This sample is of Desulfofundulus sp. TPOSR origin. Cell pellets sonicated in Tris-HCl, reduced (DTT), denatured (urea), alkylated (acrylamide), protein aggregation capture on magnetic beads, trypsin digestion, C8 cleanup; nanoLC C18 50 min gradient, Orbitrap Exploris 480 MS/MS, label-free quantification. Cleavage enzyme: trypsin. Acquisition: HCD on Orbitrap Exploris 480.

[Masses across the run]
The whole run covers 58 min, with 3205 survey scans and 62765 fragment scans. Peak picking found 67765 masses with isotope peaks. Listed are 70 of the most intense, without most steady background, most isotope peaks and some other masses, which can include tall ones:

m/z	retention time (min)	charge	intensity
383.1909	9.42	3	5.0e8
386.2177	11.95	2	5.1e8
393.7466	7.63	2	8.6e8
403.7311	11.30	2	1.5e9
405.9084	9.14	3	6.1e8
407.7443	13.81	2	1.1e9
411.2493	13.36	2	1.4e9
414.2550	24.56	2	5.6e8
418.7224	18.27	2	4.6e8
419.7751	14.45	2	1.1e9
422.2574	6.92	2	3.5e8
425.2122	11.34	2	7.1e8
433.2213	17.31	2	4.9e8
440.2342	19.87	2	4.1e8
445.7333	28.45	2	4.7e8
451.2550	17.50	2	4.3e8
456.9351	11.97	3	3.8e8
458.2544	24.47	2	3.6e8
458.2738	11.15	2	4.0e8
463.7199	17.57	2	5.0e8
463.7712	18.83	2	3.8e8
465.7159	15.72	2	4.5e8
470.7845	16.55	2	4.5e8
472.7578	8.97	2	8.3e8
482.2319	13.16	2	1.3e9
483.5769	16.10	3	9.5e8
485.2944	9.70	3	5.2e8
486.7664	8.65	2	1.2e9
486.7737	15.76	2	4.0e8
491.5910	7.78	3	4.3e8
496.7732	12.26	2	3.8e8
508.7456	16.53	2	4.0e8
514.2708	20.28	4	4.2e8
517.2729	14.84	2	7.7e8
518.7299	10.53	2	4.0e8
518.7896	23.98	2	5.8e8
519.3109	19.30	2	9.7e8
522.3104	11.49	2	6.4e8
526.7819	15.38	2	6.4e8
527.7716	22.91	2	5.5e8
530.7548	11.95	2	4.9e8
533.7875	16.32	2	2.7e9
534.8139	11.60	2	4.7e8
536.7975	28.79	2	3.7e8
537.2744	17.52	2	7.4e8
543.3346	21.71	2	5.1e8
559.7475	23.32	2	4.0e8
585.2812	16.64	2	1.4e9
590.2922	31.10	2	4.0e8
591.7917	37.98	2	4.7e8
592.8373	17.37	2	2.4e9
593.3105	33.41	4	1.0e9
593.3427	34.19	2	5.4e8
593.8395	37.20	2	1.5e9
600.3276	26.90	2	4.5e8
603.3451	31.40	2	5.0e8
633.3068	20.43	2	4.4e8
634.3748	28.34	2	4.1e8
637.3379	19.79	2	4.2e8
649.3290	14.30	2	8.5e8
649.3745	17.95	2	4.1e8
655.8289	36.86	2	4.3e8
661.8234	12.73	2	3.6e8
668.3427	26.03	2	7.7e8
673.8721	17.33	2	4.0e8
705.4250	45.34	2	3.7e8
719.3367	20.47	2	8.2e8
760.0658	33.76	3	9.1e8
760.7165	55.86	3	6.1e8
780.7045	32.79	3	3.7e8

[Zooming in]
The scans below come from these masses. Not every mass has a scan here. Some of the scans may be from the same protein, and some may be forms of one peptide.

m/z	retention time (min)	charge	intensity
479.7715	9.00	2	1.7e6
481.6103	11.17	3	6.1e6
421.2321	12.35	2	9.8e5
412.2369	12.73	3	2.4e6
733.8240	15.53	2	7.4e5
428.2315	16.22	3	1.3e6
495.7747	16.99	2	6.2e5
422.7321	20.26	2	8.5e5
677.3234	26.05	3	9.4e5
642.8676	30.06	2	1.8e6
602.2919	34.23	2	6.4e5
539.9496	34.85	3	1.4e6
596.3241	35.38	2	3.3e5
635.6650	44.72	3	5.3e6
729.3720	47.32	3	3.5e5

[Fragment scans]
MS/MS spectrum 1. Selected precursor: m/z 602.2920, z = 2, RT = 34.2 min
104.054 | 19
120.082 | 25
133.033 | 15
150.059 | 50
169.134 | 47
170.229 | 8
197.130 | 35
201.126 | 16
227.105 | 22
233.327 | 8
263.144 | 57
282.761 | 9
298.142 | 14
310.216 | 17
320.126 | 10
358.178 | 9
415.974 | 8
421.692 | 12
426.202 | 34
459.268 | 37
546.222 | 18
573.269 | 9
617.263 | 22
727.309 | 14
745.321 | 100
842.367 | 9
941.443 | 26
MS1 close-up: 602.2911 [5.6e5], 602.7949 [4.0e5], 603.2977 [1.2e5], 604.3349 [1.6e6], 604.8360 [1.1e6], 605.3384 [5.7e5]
Fragment assignments: 150.059 [y1 +M]; 263.144 [y2 +L]; 459.268 [y4 +PV]; 320.126 [b3 +FGD]; 546.222 [b5 +PE]; 617.263 [b6 +A]; 745.321 [b7 +Q]; 842.367 [b8 +P]; 941.443 [b9 +V]; 727.309 [b7-18]; 169.134 [internal PV-28]; 197.130 [internal PV]; 227.105 [internal PE]; 298.142 [internal PEA]; 310.216 [internal PVL]; 426.202 [internal PEAQ]; 104.054 [Imm-M]; 120.082 [Imm-F]
Possible sequences:
- FGDPEAQPVLM: high, 99%
Protein: Phosphoribosylamine--glycine ligase (purD, A0A1M6IV04, Desulfofundulus thermosubterraneus)

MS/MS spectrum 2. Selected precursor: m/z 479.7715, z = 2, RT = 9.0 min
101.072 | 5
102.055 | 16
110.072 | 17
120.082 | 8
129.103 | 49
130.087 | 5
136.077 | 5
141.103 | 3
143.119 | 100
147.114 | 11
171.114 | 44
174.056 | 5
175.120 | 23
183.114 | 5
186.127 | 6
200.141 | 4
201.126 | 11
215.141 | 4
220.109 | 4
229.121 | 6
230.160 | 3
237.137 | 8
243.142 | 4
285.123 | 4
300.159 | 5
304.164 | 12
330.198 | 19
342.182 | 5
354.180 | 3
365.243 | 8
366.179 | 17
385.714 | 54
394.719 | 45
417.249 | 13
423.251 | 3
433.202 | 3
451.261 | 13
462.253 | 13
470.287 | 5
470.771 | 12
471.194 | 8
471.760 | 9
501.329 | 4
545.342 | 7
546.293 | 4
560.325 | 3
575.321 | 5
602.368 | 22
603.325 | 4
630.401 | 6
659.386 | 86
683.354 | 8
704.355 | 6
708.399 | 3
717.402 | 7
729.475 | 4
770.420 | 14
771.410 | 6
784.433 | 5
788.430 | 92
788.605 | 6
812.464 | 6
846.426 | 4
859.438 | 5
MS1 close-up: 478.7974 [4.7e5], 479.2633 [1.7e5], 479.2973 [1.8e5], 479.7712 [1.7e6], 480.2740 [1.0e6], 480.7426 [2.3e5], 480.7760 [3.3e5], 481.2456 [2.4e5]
Fragment assignments: 175.120 [y1 +R]; 304.164 [y2 +E]; 417.249 [y3 +I]; 545.342 [y4 +K]; 602.368 [y5 +G]; 659.386 [y6 +G]; 330.198 [y6^2]; 788.430 [y7 +E]; 394.719 [y7^2]; 451.261 [y8^2 +L]; 171.114 [b2 +GL]; 300.159 [b3 +E]; 784.433 [b8]; 770.420 [y7-18]; 771.410 [y7-17]; 385.714 [y7-18^2]; 143.119 [a2]; 470.771 [p-18^2]; 186.127 [internal GK]; 102.055 [Imm-E]
Possible sequences:
- GLEGGKIER: high, 99%
Protein: TldD protein (SAMN02745219_01738, A0A1M6GHM3, Desulfofundulus thermosubterraneus)

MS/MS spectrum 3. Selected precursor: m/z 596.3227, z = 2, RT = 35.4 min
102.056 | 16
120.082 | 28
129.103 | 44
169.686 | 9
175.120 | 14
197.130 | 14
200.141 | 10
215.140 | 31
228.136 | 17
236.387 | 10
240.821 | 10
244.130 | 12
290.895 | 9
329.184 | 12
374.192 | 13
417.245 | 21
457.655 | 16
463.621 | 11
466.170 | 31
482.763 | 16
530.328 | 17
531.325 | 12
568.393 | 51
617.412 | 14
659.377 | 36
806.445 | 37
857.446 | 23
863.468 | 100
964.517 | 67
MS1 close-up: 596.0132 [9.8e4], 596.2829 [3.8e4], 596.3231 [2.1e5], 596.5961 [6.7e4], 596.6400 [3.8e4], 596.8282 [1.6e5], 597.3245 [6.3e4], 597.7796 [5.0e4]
Fragment assignments: 175.120 [y1 +R]; 417.245 [y3 +LE]; 530.328 [y4 +L]; 659.377 [y5 +E]; 806.445 [y6 +F]; 863.468 [y7 +G]; 964.517 [y8 +T]; 482.763 [y8^2]; 228.136 [b3 +GGL]; 329.184 [b4 +T]; 200.141 [a3]; 197.130 [internal LT-18]; 215.140 [internal LT]; 102.056 [Imm-E]; 120.082 [Imm-F]
Possible sequences:
- GGLTGFELLER: high, 99%
Protein: TldD protein (SAMN02745219_01738, A0A1M6GHM3, Desulfofundulus thermosubterraneus)

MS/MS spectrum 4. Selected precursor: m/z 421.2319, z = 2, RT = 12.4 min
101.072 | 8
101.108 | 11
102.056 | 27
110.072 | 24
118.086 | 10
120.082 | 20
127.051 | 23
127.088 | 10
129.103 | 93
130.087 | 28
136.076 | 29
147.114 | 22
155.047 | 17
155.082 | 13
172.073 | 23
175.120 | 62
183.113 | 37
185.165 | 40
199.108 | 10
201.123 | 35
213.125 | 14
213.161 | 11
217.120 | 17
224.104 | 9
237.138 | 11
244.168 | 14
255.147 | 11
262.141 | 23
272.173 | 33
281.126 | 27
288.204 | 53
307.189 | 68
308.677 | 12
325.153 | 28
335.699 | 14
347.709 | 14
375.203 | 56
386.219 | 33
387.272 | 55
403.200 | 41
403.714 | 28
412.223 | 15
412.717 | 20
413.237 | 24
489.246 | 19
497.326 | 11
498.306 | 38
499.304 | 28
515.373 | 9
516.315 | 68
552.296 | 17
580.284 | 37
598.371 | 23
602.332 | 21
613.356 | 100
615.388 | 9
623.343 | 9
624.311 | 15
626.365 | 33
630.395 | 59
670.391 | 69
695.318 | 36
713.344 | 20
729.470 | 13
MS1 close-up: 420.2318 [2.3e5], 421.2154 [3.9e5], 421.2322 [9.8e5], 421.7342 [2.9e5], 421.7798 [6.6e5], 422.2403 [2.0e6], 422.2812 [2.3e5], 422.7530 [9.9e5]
Fragment assignments: 175.120 [y1 +R]; 288.204 [y2 +L]; 387.272 [y3 +V]; 516.315 [y4 +E]; 307.189 [y5^2 +P]; 670.391 [y6 +G]; 335.699 [y6^2]; 172.073 [b2 +GN]; 498.306 [y4-18]; 155.047 [b2-17]; 412.223 [p-18^2]; 412.717 [p-17^2]; 102.056 [Imm-E]
Possible sequences:
- GNGPEVLR: high, 99%
Protein: TldD protein (SAMN02745219_01738, A0A1M6GHM3, Desulfofundulus thermosubterraneus)

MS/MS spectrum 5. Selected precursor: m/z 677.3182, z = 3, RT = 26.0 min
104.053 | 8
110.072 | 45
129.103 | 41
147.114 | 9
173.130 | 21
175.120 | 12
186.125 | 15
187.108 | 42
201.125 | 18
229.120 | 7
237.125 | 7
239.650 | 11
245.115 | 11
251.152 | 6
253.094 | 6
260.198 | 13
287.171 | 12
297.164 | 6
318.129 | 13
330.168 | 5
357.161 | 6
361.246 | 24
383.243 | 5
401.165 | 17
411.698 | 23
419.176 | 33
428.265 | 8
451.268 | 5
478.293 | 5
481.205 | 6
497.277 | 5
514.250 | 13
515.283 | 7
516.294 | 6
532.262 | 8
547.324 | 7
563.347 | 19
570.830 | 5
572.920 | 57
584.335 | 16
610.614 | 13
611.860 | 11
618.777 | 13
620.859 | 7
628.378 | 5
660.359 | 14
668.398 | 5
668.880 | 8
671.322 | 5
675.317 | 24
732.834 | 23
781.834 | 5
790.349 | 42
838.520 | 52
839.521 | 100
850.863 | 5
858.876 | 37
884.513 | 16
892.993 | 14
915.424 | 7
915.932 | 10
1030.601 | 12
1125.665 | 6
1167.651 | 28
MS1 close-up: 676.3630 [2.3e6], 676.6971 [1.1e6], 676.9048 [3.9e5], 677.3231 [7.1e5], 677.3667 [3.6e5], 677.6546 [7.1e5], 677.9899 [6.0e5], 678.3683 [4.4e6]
Fragment assignments: 175.120 [y1 +R]; 478.293 [y3 +FR]; 239.650 [y3^2]; 297.164 [y4^2 +D]; 411.698 [y6^2 +ND]; 618.777 [y10^2]; 675.317 [y11^2 +L]; 732.834 [y12^2 +D]; 790.349 [y13^2 +D]; 858.876 [y14^2 +H]; 572.920 [y14^3]; 915.424 [y15^2 +I]; 610.614 [y15^3]; 201.125 [b2 +SL]; 451.268 [b4 +IH]; 781.834 [y13-17^2]; 173.130 [a2]; 671.322 [p-18^3]; 481.205 [internal IHDD]; 104.053 [Imm-M]; 110.072 [Imm-H]; 915.932 [y15^2+i]
Possible sequences:
- SLIHDDLPAMDNDDFRR: fairly high, 90%
Protein: Farnesyl diphosphate synthase (SAMN02745219_02213, A0A1M6I681, Desulfofundulus thermosubterraneus)

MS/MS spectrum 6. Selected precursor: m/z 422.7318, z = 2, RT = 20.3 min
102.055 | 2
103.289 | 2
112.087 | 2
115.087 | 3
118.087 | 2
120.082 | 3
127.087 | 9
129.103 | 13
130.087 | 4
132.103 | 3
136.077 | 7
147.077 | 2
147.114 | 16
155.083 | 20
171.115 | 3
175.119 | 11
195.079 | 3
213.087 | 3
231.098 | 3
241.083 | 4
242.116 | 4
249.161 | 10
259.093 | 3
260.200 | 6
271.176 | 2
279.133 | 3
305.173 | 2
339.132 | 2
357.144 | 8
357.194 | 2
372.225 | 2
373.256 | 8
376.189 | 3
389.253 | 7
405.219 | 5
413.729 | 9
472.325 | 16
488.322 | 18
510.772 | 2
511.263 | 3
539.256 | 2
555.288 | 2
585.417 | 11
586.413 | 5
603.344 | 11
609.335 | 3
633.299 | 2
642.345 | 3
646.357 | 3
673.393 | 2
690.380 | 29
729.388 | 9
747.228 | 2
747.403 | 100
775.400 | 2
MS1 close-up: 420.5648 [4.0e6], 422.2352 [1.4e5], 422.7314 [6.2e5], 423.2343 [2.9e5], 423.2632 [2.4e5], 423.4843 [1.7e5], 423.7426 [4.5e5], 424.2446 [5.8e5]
Fragment assignments: 175.119 [y1 +R]; 389.253 [y3 +TI]; 488.322 [y4 +V]; 603.344 [y5 +D]; 690.380 [y6 +S]; 747.403 [y7 +G]; 155.083 [b2 +PG]; 242.116 [b3 +S]; 357.144 [b4 +D]; 271.176 [y2-17]; 372.225 [y3-17]; 729.388 [y7-18]; 339.132 [b4-18]; 539.256 [b6-18]; 127.087 [a2]; 413.729 [p-18^2]; 112.087 [Imm-R-17]
Possible sequences:
- PGSDVTIR: high, 99%
Protein: 3-phosphoshikimate 1-carboxyvinyltransferase (aroA, A0A1M6HH97, Desulfofundulus thermosubterraneus)

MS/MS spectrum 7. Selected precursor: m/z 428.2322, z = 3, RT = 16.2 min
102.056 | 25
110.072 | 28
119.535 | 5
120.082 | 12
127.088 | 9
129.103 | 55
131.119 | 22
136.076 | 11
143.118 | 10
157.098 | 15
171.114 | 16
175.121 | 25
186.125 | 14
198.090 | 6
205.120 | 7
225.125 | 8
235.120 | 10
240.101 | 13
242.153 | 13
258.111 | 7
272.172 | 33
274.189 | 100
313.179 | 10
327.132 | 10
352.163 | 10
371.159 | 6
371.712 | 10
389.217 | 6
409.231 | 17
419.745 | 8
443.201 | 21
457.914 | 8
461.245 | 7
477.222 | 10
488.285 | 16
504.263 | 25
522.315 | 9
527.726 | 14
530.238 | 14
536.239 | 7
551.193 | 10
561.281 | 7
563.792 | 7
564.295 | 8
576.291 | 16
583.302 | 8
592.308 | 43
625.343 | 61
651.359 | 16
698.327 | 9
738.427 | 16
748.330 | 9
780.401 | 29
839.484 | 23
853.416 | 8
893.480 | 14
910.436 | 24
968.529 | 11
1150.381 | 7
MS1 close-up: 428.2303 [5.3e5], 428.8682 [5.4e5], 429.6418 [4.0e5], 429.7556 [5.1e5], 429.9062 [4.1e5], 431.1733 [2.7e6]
Fragment assignments: 175.121 [y1 +R]; 274.189 [y2 +V]; 389.217 [y3 +D]; 488.285 [y4 +V]; 625.343 [y5 +H]; 313.179 [y5^2]; 738.427 [y6 +I]; 839.484 [y7 +T]; 968.529 [y8 +E]; 563.792 [y10^2 +GT]; 592.308 [y11^2 +G]; 157.098 [b2 +VG]; 583.302 [y11-18^2]; 129.103 [a2]; 186.125 [a3]; 352.163 [internal HVD]; 102.056 [Imm-E]; 110.072 [Imm-H]; 564.295 [y10^2+i]
Possible sequences:
- VGGTETIHVDVR: high, 99%
Protein: Stage 0 sporulation protein A homolog (SAMN02745219_00277, A0A1M6B257, Desulfofundulus thermosubterraneus)

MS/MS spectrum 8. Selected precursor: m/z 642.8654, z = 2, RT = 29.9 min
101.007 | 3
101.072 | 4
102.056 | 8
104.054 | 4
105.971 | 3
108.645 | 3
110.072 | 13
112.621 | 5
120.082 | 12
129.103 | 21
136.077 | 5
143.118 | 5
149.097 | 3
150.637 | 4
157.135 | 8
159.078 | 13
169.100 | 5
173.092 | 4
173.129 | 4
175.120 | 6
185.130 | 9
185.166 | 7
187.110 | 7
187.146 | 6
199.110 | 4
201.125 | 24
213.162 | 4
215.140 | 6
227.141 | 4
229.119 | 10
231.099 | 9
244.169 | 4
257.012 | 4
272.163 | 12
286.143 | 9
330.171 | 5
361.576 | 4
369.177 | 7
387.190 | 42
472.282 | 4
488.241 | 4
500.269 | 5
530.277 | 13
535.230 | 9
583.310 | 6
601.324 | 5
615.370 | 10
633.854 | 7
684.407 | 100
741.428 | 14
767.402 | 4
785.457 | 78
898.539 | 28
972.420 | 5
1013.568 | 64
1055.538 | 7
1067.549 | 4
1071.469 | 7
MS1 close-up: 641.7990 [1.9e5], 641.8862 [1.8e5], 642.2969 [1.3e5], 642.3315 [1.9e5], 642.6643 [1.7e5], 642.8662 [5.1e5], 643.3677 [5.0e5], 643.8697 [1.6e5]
Fragment assignments: 175.120 [y1 +R]; 684.407 [y6]; 785.457 [y7 +T]; 898.539 [y8 +I]; 1013.568 [y9 +D]; 159.078 [b2 +TG]; 272.163 [b3 +I]; 387.190 [b4 +D]; 500.269 [b5 +I]; 601.324 [b6 +T]; 369.177 [b4-18]; 583.310 [b6-18]; 244.169 [a3]; 472.282 [a5]; 633.854 [p-18^2]; 169.100 [internal PA]; 185.166 [internal VI-28]; 187.146 [internal IT-28]; 199.110 [internal TP]; 201.125 [internal ID-28]; 213.162 [internal VI]; 215.140 [internal IT]; 229.119 [internal ID]; 286.143 [internal GID]; 330.171 [internal DIT]; 102.056 [Imm-E]
Possible sequences:
- TGIDITPAEVIR: high, 99%
Protein: Aldehyde:ferredoxin oxidoreductase (SAMN02745219_01158, A0A1M6EA87, Desulfofundulus thermosubterraneus)

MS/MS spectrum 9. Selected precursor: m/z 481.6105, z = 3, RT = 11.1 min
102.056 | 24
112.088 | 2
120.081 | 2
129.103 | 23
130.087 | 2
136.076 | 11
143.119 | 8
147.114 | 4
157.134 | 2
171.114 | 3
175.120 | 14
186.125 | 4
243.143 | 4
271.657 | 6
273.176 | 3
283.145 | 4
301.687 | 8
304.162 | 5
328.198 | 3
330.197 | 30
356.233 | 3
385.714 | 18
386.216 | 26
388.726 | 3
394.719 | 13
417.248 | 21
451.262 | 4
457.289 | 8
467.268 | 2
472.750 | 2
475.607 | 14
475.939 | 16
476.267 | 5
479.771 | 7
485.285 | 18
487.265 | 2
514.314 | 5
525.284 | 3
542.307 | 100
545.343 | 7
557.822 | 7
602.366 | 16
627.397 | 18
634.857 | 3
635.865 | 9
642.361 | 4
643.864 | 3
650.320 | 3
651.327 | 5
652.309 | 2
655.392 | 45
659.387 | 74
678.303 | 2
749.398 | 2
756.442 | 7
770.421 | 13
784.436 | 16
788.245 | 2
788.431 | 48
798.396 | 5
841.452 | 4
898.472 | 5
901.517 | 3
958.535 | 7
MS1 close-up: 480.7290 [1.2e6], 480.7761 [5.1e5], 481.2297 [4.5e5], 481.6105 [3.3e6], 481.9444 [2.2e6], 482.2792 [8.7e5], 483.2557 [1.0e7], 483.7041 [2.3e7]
Compared with scan 2, the neutral mass is about 484.28 Da heavier. Shared peaks include scan 2's y3, y4, y5, y6, y6^2, y7, y7^2 and y8^2. Moved by the same mass: that scan's b2 to 655.392 (b7 here), b3 to 784.436 (b8 here).
Fragment assignments: 175.120 [y1 +R]; 304.162 [y2 +E]; 417.248 [y3 +I]; 545.343 [y4 +K]; 273.176 [y4^2]; 602.366 [y5 +G]; 301.687 [y5^2]; 659.387 [y6 +G]; 330.197 [y6^2]; 788.431 [y7 +E]; 394.719 [y7^2]; 901.517 [y8 +L]; 451.262 [y8^2]; 958.535 [y9 +G]; 479.771 [y9^2]; 557.822 [y11^2 +GV]; 643.864 [y13^2 +AT]; 386.216 [b4]; 485.285 [b5 +V]; 243.143 [b5^2]; 542.307 [b6 +G]; 271.657 [b6^2]; 655.392 [b7 +L]; 328.198 [b7^2]; 784.436 [b8 +E]; 841.452 [b9 +G]; 898.472 [b10 +G]; 634.857 [b13^2 +KIE]; 642.361 [y6-17]; 770.421 [y7-18]; 385.714 [y7-18^2]; 525.284 [b6-17]; 457.289 [a5]; 514.314 [a6]; 627.397 [a7]; 756.442 [a8]; 475.607 [p-18^3]; 475.939 [p-17^3]; 143.119 [internal GL-28]; 171.114 [internal GL]; 186.125 [internal GK]; 356.233 [internal GGKI]; 102.056 [Imm-E]; 112.088 [Imm-R-17]
Possible sequences:
- RATGVGLEGGKIER: high, 99%
Protein: TldD protein (SAMN02745219_01738, A0A1M6GHM3, Desulfofundulus thermosubterraneus)

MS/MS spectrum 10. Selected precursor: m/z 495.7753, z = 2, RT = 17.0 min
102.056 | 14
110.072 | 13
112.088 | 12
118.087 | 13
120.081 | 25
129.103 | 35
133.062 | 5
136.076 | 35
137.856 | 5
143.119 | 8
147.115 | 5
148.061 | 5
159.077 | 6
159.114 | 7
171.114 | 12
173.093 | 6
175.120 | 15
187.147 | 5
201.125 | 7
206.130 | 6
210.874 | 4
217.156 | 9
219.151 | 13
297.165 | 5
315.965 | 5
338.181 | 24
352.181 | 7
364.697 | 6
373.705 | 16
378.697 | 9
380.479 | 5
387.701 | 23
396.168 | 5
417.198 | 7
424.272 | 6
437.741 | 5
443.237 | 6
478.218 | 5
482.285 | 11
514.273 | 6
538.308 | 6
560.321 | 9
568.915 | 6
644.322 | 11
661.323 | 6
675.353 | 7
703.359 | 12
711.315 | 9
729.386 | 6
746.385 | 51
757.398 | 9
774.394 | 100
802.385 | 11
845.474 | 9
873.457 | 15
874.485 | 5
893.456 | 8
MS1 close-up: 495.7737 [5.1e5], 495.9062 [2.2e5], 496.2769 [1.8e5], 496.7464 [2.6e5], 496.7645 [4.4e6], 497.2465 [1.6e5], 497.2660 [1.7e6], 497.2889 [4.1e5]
Fragment assignments: 118.087 [y1 +V]; 217.156 [y2 +V]; 159.077 [b2 +TG]; 443.237 [b4 +RQ]; 703.359 [b6 +PY]; 352.181 [b6^2]; 774.394 [b7 +A]; 387.701 [b7^2]; 873.457 [b8 +V]; 297.165 [b3-18]; 378.697 [b7-18^2]; 845.474 [a8]; 112.088 [Imm-R-17]; 136.076 [Imm-Y]
Possible sequences:
- TGRQPYAVV: fairly high, 95%
Protein: Methylenetetrahydrofolate--tRNA-(uracil-5-)-methyltransferase TrmFO (trmFO, A0A1M6EXW7, Desulfofundulus thermosubterraneus)

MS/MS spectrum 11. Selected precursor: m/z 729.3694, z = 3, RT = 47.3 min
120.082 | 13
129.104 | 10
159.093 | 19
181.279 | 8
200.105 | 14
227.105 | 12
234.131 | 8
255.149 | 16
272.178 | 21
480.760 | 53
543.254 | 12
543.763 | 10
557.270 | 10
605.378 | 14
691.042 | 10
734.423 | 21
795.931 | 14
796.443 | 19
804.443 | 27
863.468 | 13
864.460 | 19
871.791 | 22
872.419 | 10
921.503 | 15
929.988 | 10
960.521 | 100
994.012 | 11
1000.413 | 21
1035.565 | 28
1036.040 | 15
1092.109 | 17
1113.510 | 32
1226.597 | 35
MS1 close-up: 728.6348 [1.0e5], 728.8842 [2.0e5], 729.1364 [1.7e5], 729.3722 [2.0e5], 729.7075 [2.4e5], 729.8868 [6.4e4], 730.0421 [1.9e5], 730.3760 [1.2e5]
Fragment assignments: 605.378 [y5]; 734.423 [y6 +E]; 863.468 [y7 +E]; 960.521 [y8 +P]; 480.760 [y8^2]; 994.012 [y17^2]; 200.105 [b2 +AQ]; 1000.413 [b9]; 1113.510 [b10 +L]; 1226.597 [b11 +L]; 227.105 [internal PE]; 120.082 [Imm-F]
Possible sequences:
- AQEGMRPDDLLPEELGRLF: fairly high, 90%
Protein: TIGR02677 family protein (SAMN02745219_02385, A0A1M6IP85, Desulfofundulus thermosubterraneus)

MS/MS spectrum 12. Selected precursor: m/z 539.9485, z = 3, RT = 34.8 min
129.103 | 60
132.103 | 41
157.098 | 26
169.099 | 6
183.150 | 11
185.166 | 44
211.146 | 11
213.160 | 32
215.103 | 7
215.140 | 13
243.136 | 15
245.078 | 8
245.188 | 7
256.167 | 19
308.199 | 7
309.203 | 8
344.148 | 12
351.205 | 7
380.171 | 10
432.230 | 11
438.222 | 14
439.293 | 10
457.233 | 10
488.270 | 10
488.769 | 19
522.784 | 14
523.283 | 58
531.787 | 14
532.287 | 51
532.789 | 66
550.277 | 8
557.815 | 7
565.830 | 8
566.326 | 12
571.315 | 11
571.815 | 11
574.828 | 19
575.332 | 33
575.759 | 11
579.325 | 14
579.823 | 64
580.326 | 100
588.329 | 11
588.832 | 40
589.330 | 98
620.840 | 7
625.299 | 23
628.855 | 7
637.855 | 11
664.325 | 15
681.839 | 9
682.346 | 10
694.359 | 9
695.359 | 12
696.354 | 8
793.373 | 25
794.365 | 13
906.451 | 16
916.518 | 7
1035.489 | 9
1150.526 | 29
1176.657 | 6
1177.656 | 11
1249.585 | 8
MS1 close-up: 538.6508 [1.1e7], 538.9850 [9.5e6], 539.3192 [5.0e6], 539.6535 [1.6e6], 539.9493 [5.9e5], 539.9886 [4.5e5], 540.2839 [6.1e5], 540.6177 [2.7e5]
Fragment assignments: 380.171 [y3 +HHS]; 550.277 [y5 +GL]; 664.325 [y6 +N]; 793.373 [y7 +E]; 906.451 [y8 +I]; 1035.489 [y9 +E]; 1150.526 [y10 +D]; 575.759 [y10^2]; 1249.585 [y11 +V]; 625.299 [y11^2]; 681.839 [y12^2 +L]; 157.098 [b2 +GV]; 256.167 [b3 +V]; 129.103 [a2]; 344.148 [internal VDE]; 457.233 [internal LVDE]; 682.346 [y12^2+i]
Possible sequences:
- GVVLVDEIENGLHHS: high, 99%
Protein: AAA family ATPase (GFC01_00425, A0A6N7IMD9, Desulfofundulus thermobenzoicus)

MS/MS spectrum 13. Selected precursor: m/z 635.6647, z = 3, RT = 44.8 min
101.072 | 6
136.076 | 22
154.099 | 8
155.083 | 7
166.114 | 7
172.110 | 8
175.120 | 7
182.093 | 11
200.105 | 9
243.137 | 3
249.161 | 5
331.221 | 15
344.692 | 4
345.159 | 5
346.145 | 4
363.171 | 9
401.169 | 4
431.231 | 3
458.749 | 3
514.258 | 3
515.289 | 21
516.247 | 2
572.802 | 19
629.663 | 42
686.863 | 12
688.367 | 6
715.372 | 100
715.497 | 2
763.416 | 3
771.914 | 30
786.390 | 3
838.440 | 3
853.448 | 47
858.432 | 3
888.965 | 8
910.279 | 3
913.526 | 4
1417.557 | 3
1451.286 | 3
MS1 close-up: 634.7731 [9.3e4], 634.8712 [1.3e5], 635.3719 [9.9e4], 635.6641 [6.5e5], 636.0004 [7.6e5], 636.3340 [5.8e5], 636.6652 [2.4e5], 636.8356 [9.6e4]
Fragment assignments: 175.120 [y1 +R]; 331.221 [y2 +R]; 166.114 [y2^2]; 344.692 [y5^2 +EID]; 458.749 [y7^2 +LD]; 515.289 [y8^2 +L]; 572.802 [y9^2 +D]; 686.863 [y11^2 +LD]; 715.372 [y12^2 +G]; 771.914 [y13^2 +I]; 853.448 [y14^2 +Y]; 888.965 [y15^2 +A]; 200.105 [b2 +QA]; 363.171 [b3 +Y]; 182.093 [b2-18]; 345.159 [b3-18]; 346.145 [b3-17]; 516.247 [b5-17]; 101.072 [a1]; 172.110 [a2]; 629.663 [p-18^3]; 243.137 [internal EI]; 401.169 [internal GLDD]; 136.076 [Imm-Y]
Possible sequences:
- QAYIGLDDLLDEIDRR: high, 99%
Protein: TIGR02677 family protein (SAMN02745219_02385, A0A1M6IP85, Desulfofundulus thermosubterraneus)

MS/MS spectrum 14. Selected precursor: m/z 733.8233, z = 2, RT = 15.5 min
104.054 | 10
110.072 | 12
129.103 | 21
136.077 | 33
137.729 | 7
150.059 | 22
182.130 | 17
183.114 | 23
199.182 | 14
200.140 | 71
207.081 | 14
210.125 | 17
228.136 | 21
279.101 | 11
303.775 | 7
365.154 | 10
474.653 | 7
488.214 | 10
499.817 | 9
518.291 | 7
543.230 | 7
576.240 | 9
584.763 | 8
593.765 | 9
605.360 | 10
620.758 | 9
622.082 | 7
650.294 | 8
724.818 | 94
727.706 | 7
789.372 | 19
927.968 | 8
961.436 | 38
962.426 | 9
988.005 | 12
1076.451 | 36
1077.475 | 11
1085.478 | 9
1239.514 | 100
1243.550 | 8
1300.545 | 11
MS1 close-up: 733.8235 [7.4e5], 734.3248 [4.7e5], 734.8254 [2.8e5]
Fragment assignments: 150.059 [y1 +M]; 207.081 [y2 +G]; 365.154 [y4 +TG]; 789.372 [y8]; 1076.451 [y11 +DGD]; 1239.514 [y12 +Y]; 228.136 [b2 +QV]; 210.125 [b2-18]; 488.214 [b4-18]; 1085.478 [b10-17]; 593.765 [b11-17^2]; 1243.550 [b12-17]; 650.294 [b13-18^2]; 200.140 [a2]; 724.818 [p-18^2]; 279.101 [internal YD]; 104.054 [Imm-M]; 136.077 [Imm-Y]
Possible sequences:
- QVYDGDRGPNTGGM: high, 99%
Protein: a variant or close relative of Phosphoribosylamine--glycine ligase (purD, A0A1M6IV04, Desulfofundulus thermosubterraneus)

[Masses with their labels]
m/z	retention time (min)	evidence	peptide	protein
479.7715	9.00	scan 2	GLEGGKIER	TldD protein (A0A1M6GHM3)
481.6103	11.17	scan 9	RATGVGLEGGKIER	TldD protein (A0A1M6GHM3)
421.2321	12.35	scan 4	GNGPEVLR	TldD protein (A0A1M6GHM3)
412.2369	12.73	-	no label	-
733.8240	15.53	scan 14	QVYDGDRGPNTGGM	a variant or close relative of purD
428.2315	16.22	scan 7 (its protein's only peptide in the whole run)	VGGTETIHVDVR	Stage 0 sporulation protein A homolog (A0A1M6B257) (rests on one peptide)
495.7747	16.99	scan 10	TGRQPYAVV	trmFO
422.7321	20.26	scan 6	PGSDVTIR	aroA
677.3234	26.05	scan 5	SLIHDDLPAMDNDDFRR	Farnesyl diphosphate synthase (A0A1M6I681)
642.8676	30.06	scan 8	TGIDITPAEVIR	Aldehyde:ferredoxin oxidoreductase (A0A1M6EA87)
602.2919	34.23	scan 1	FGDPEAQPVLM	purD
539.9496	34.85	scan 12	GVVLVDEIENGLHHS	AAA family ATPase (A0A6N7IMD9)
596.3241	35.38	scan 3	GGLTGFELLER	TldD protein (A0A1M6GHM3)
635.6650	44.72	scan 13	QAYIGLDDLLDEIDRR	TIGR02677 family protein (A0A1M6IP85)
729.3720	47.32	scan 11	AQEGMRPDDLLPEELGRLF	TIGR02677 family protein (A0A1M6IP85)

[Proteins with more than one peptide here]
- Scans 1 and 14: 2 peptides of Phosphoribosylamine--glycine ligase (purD, A0A1M6IV04, Desulfofundulus thermosubterraneus) or of its close relatives.
- Scans 2, 3, 4 and 9: 4 peptides of TldD protein (SAMN02745219_01738, A0A1M6GHM3, Desulfofundulus thermosubterraneus). These scans cover residues 30-43, 192-202 and 411-418 of its 472 residues.
- Scans 11 and 13: 2 peptides of TIGR02677 family protein (SAMN02745219_02385, A0A1M6IP85, Desulfofundulus thermosubterraneus). These scans cover residues 273-288 and 326-344 of its 474 residues.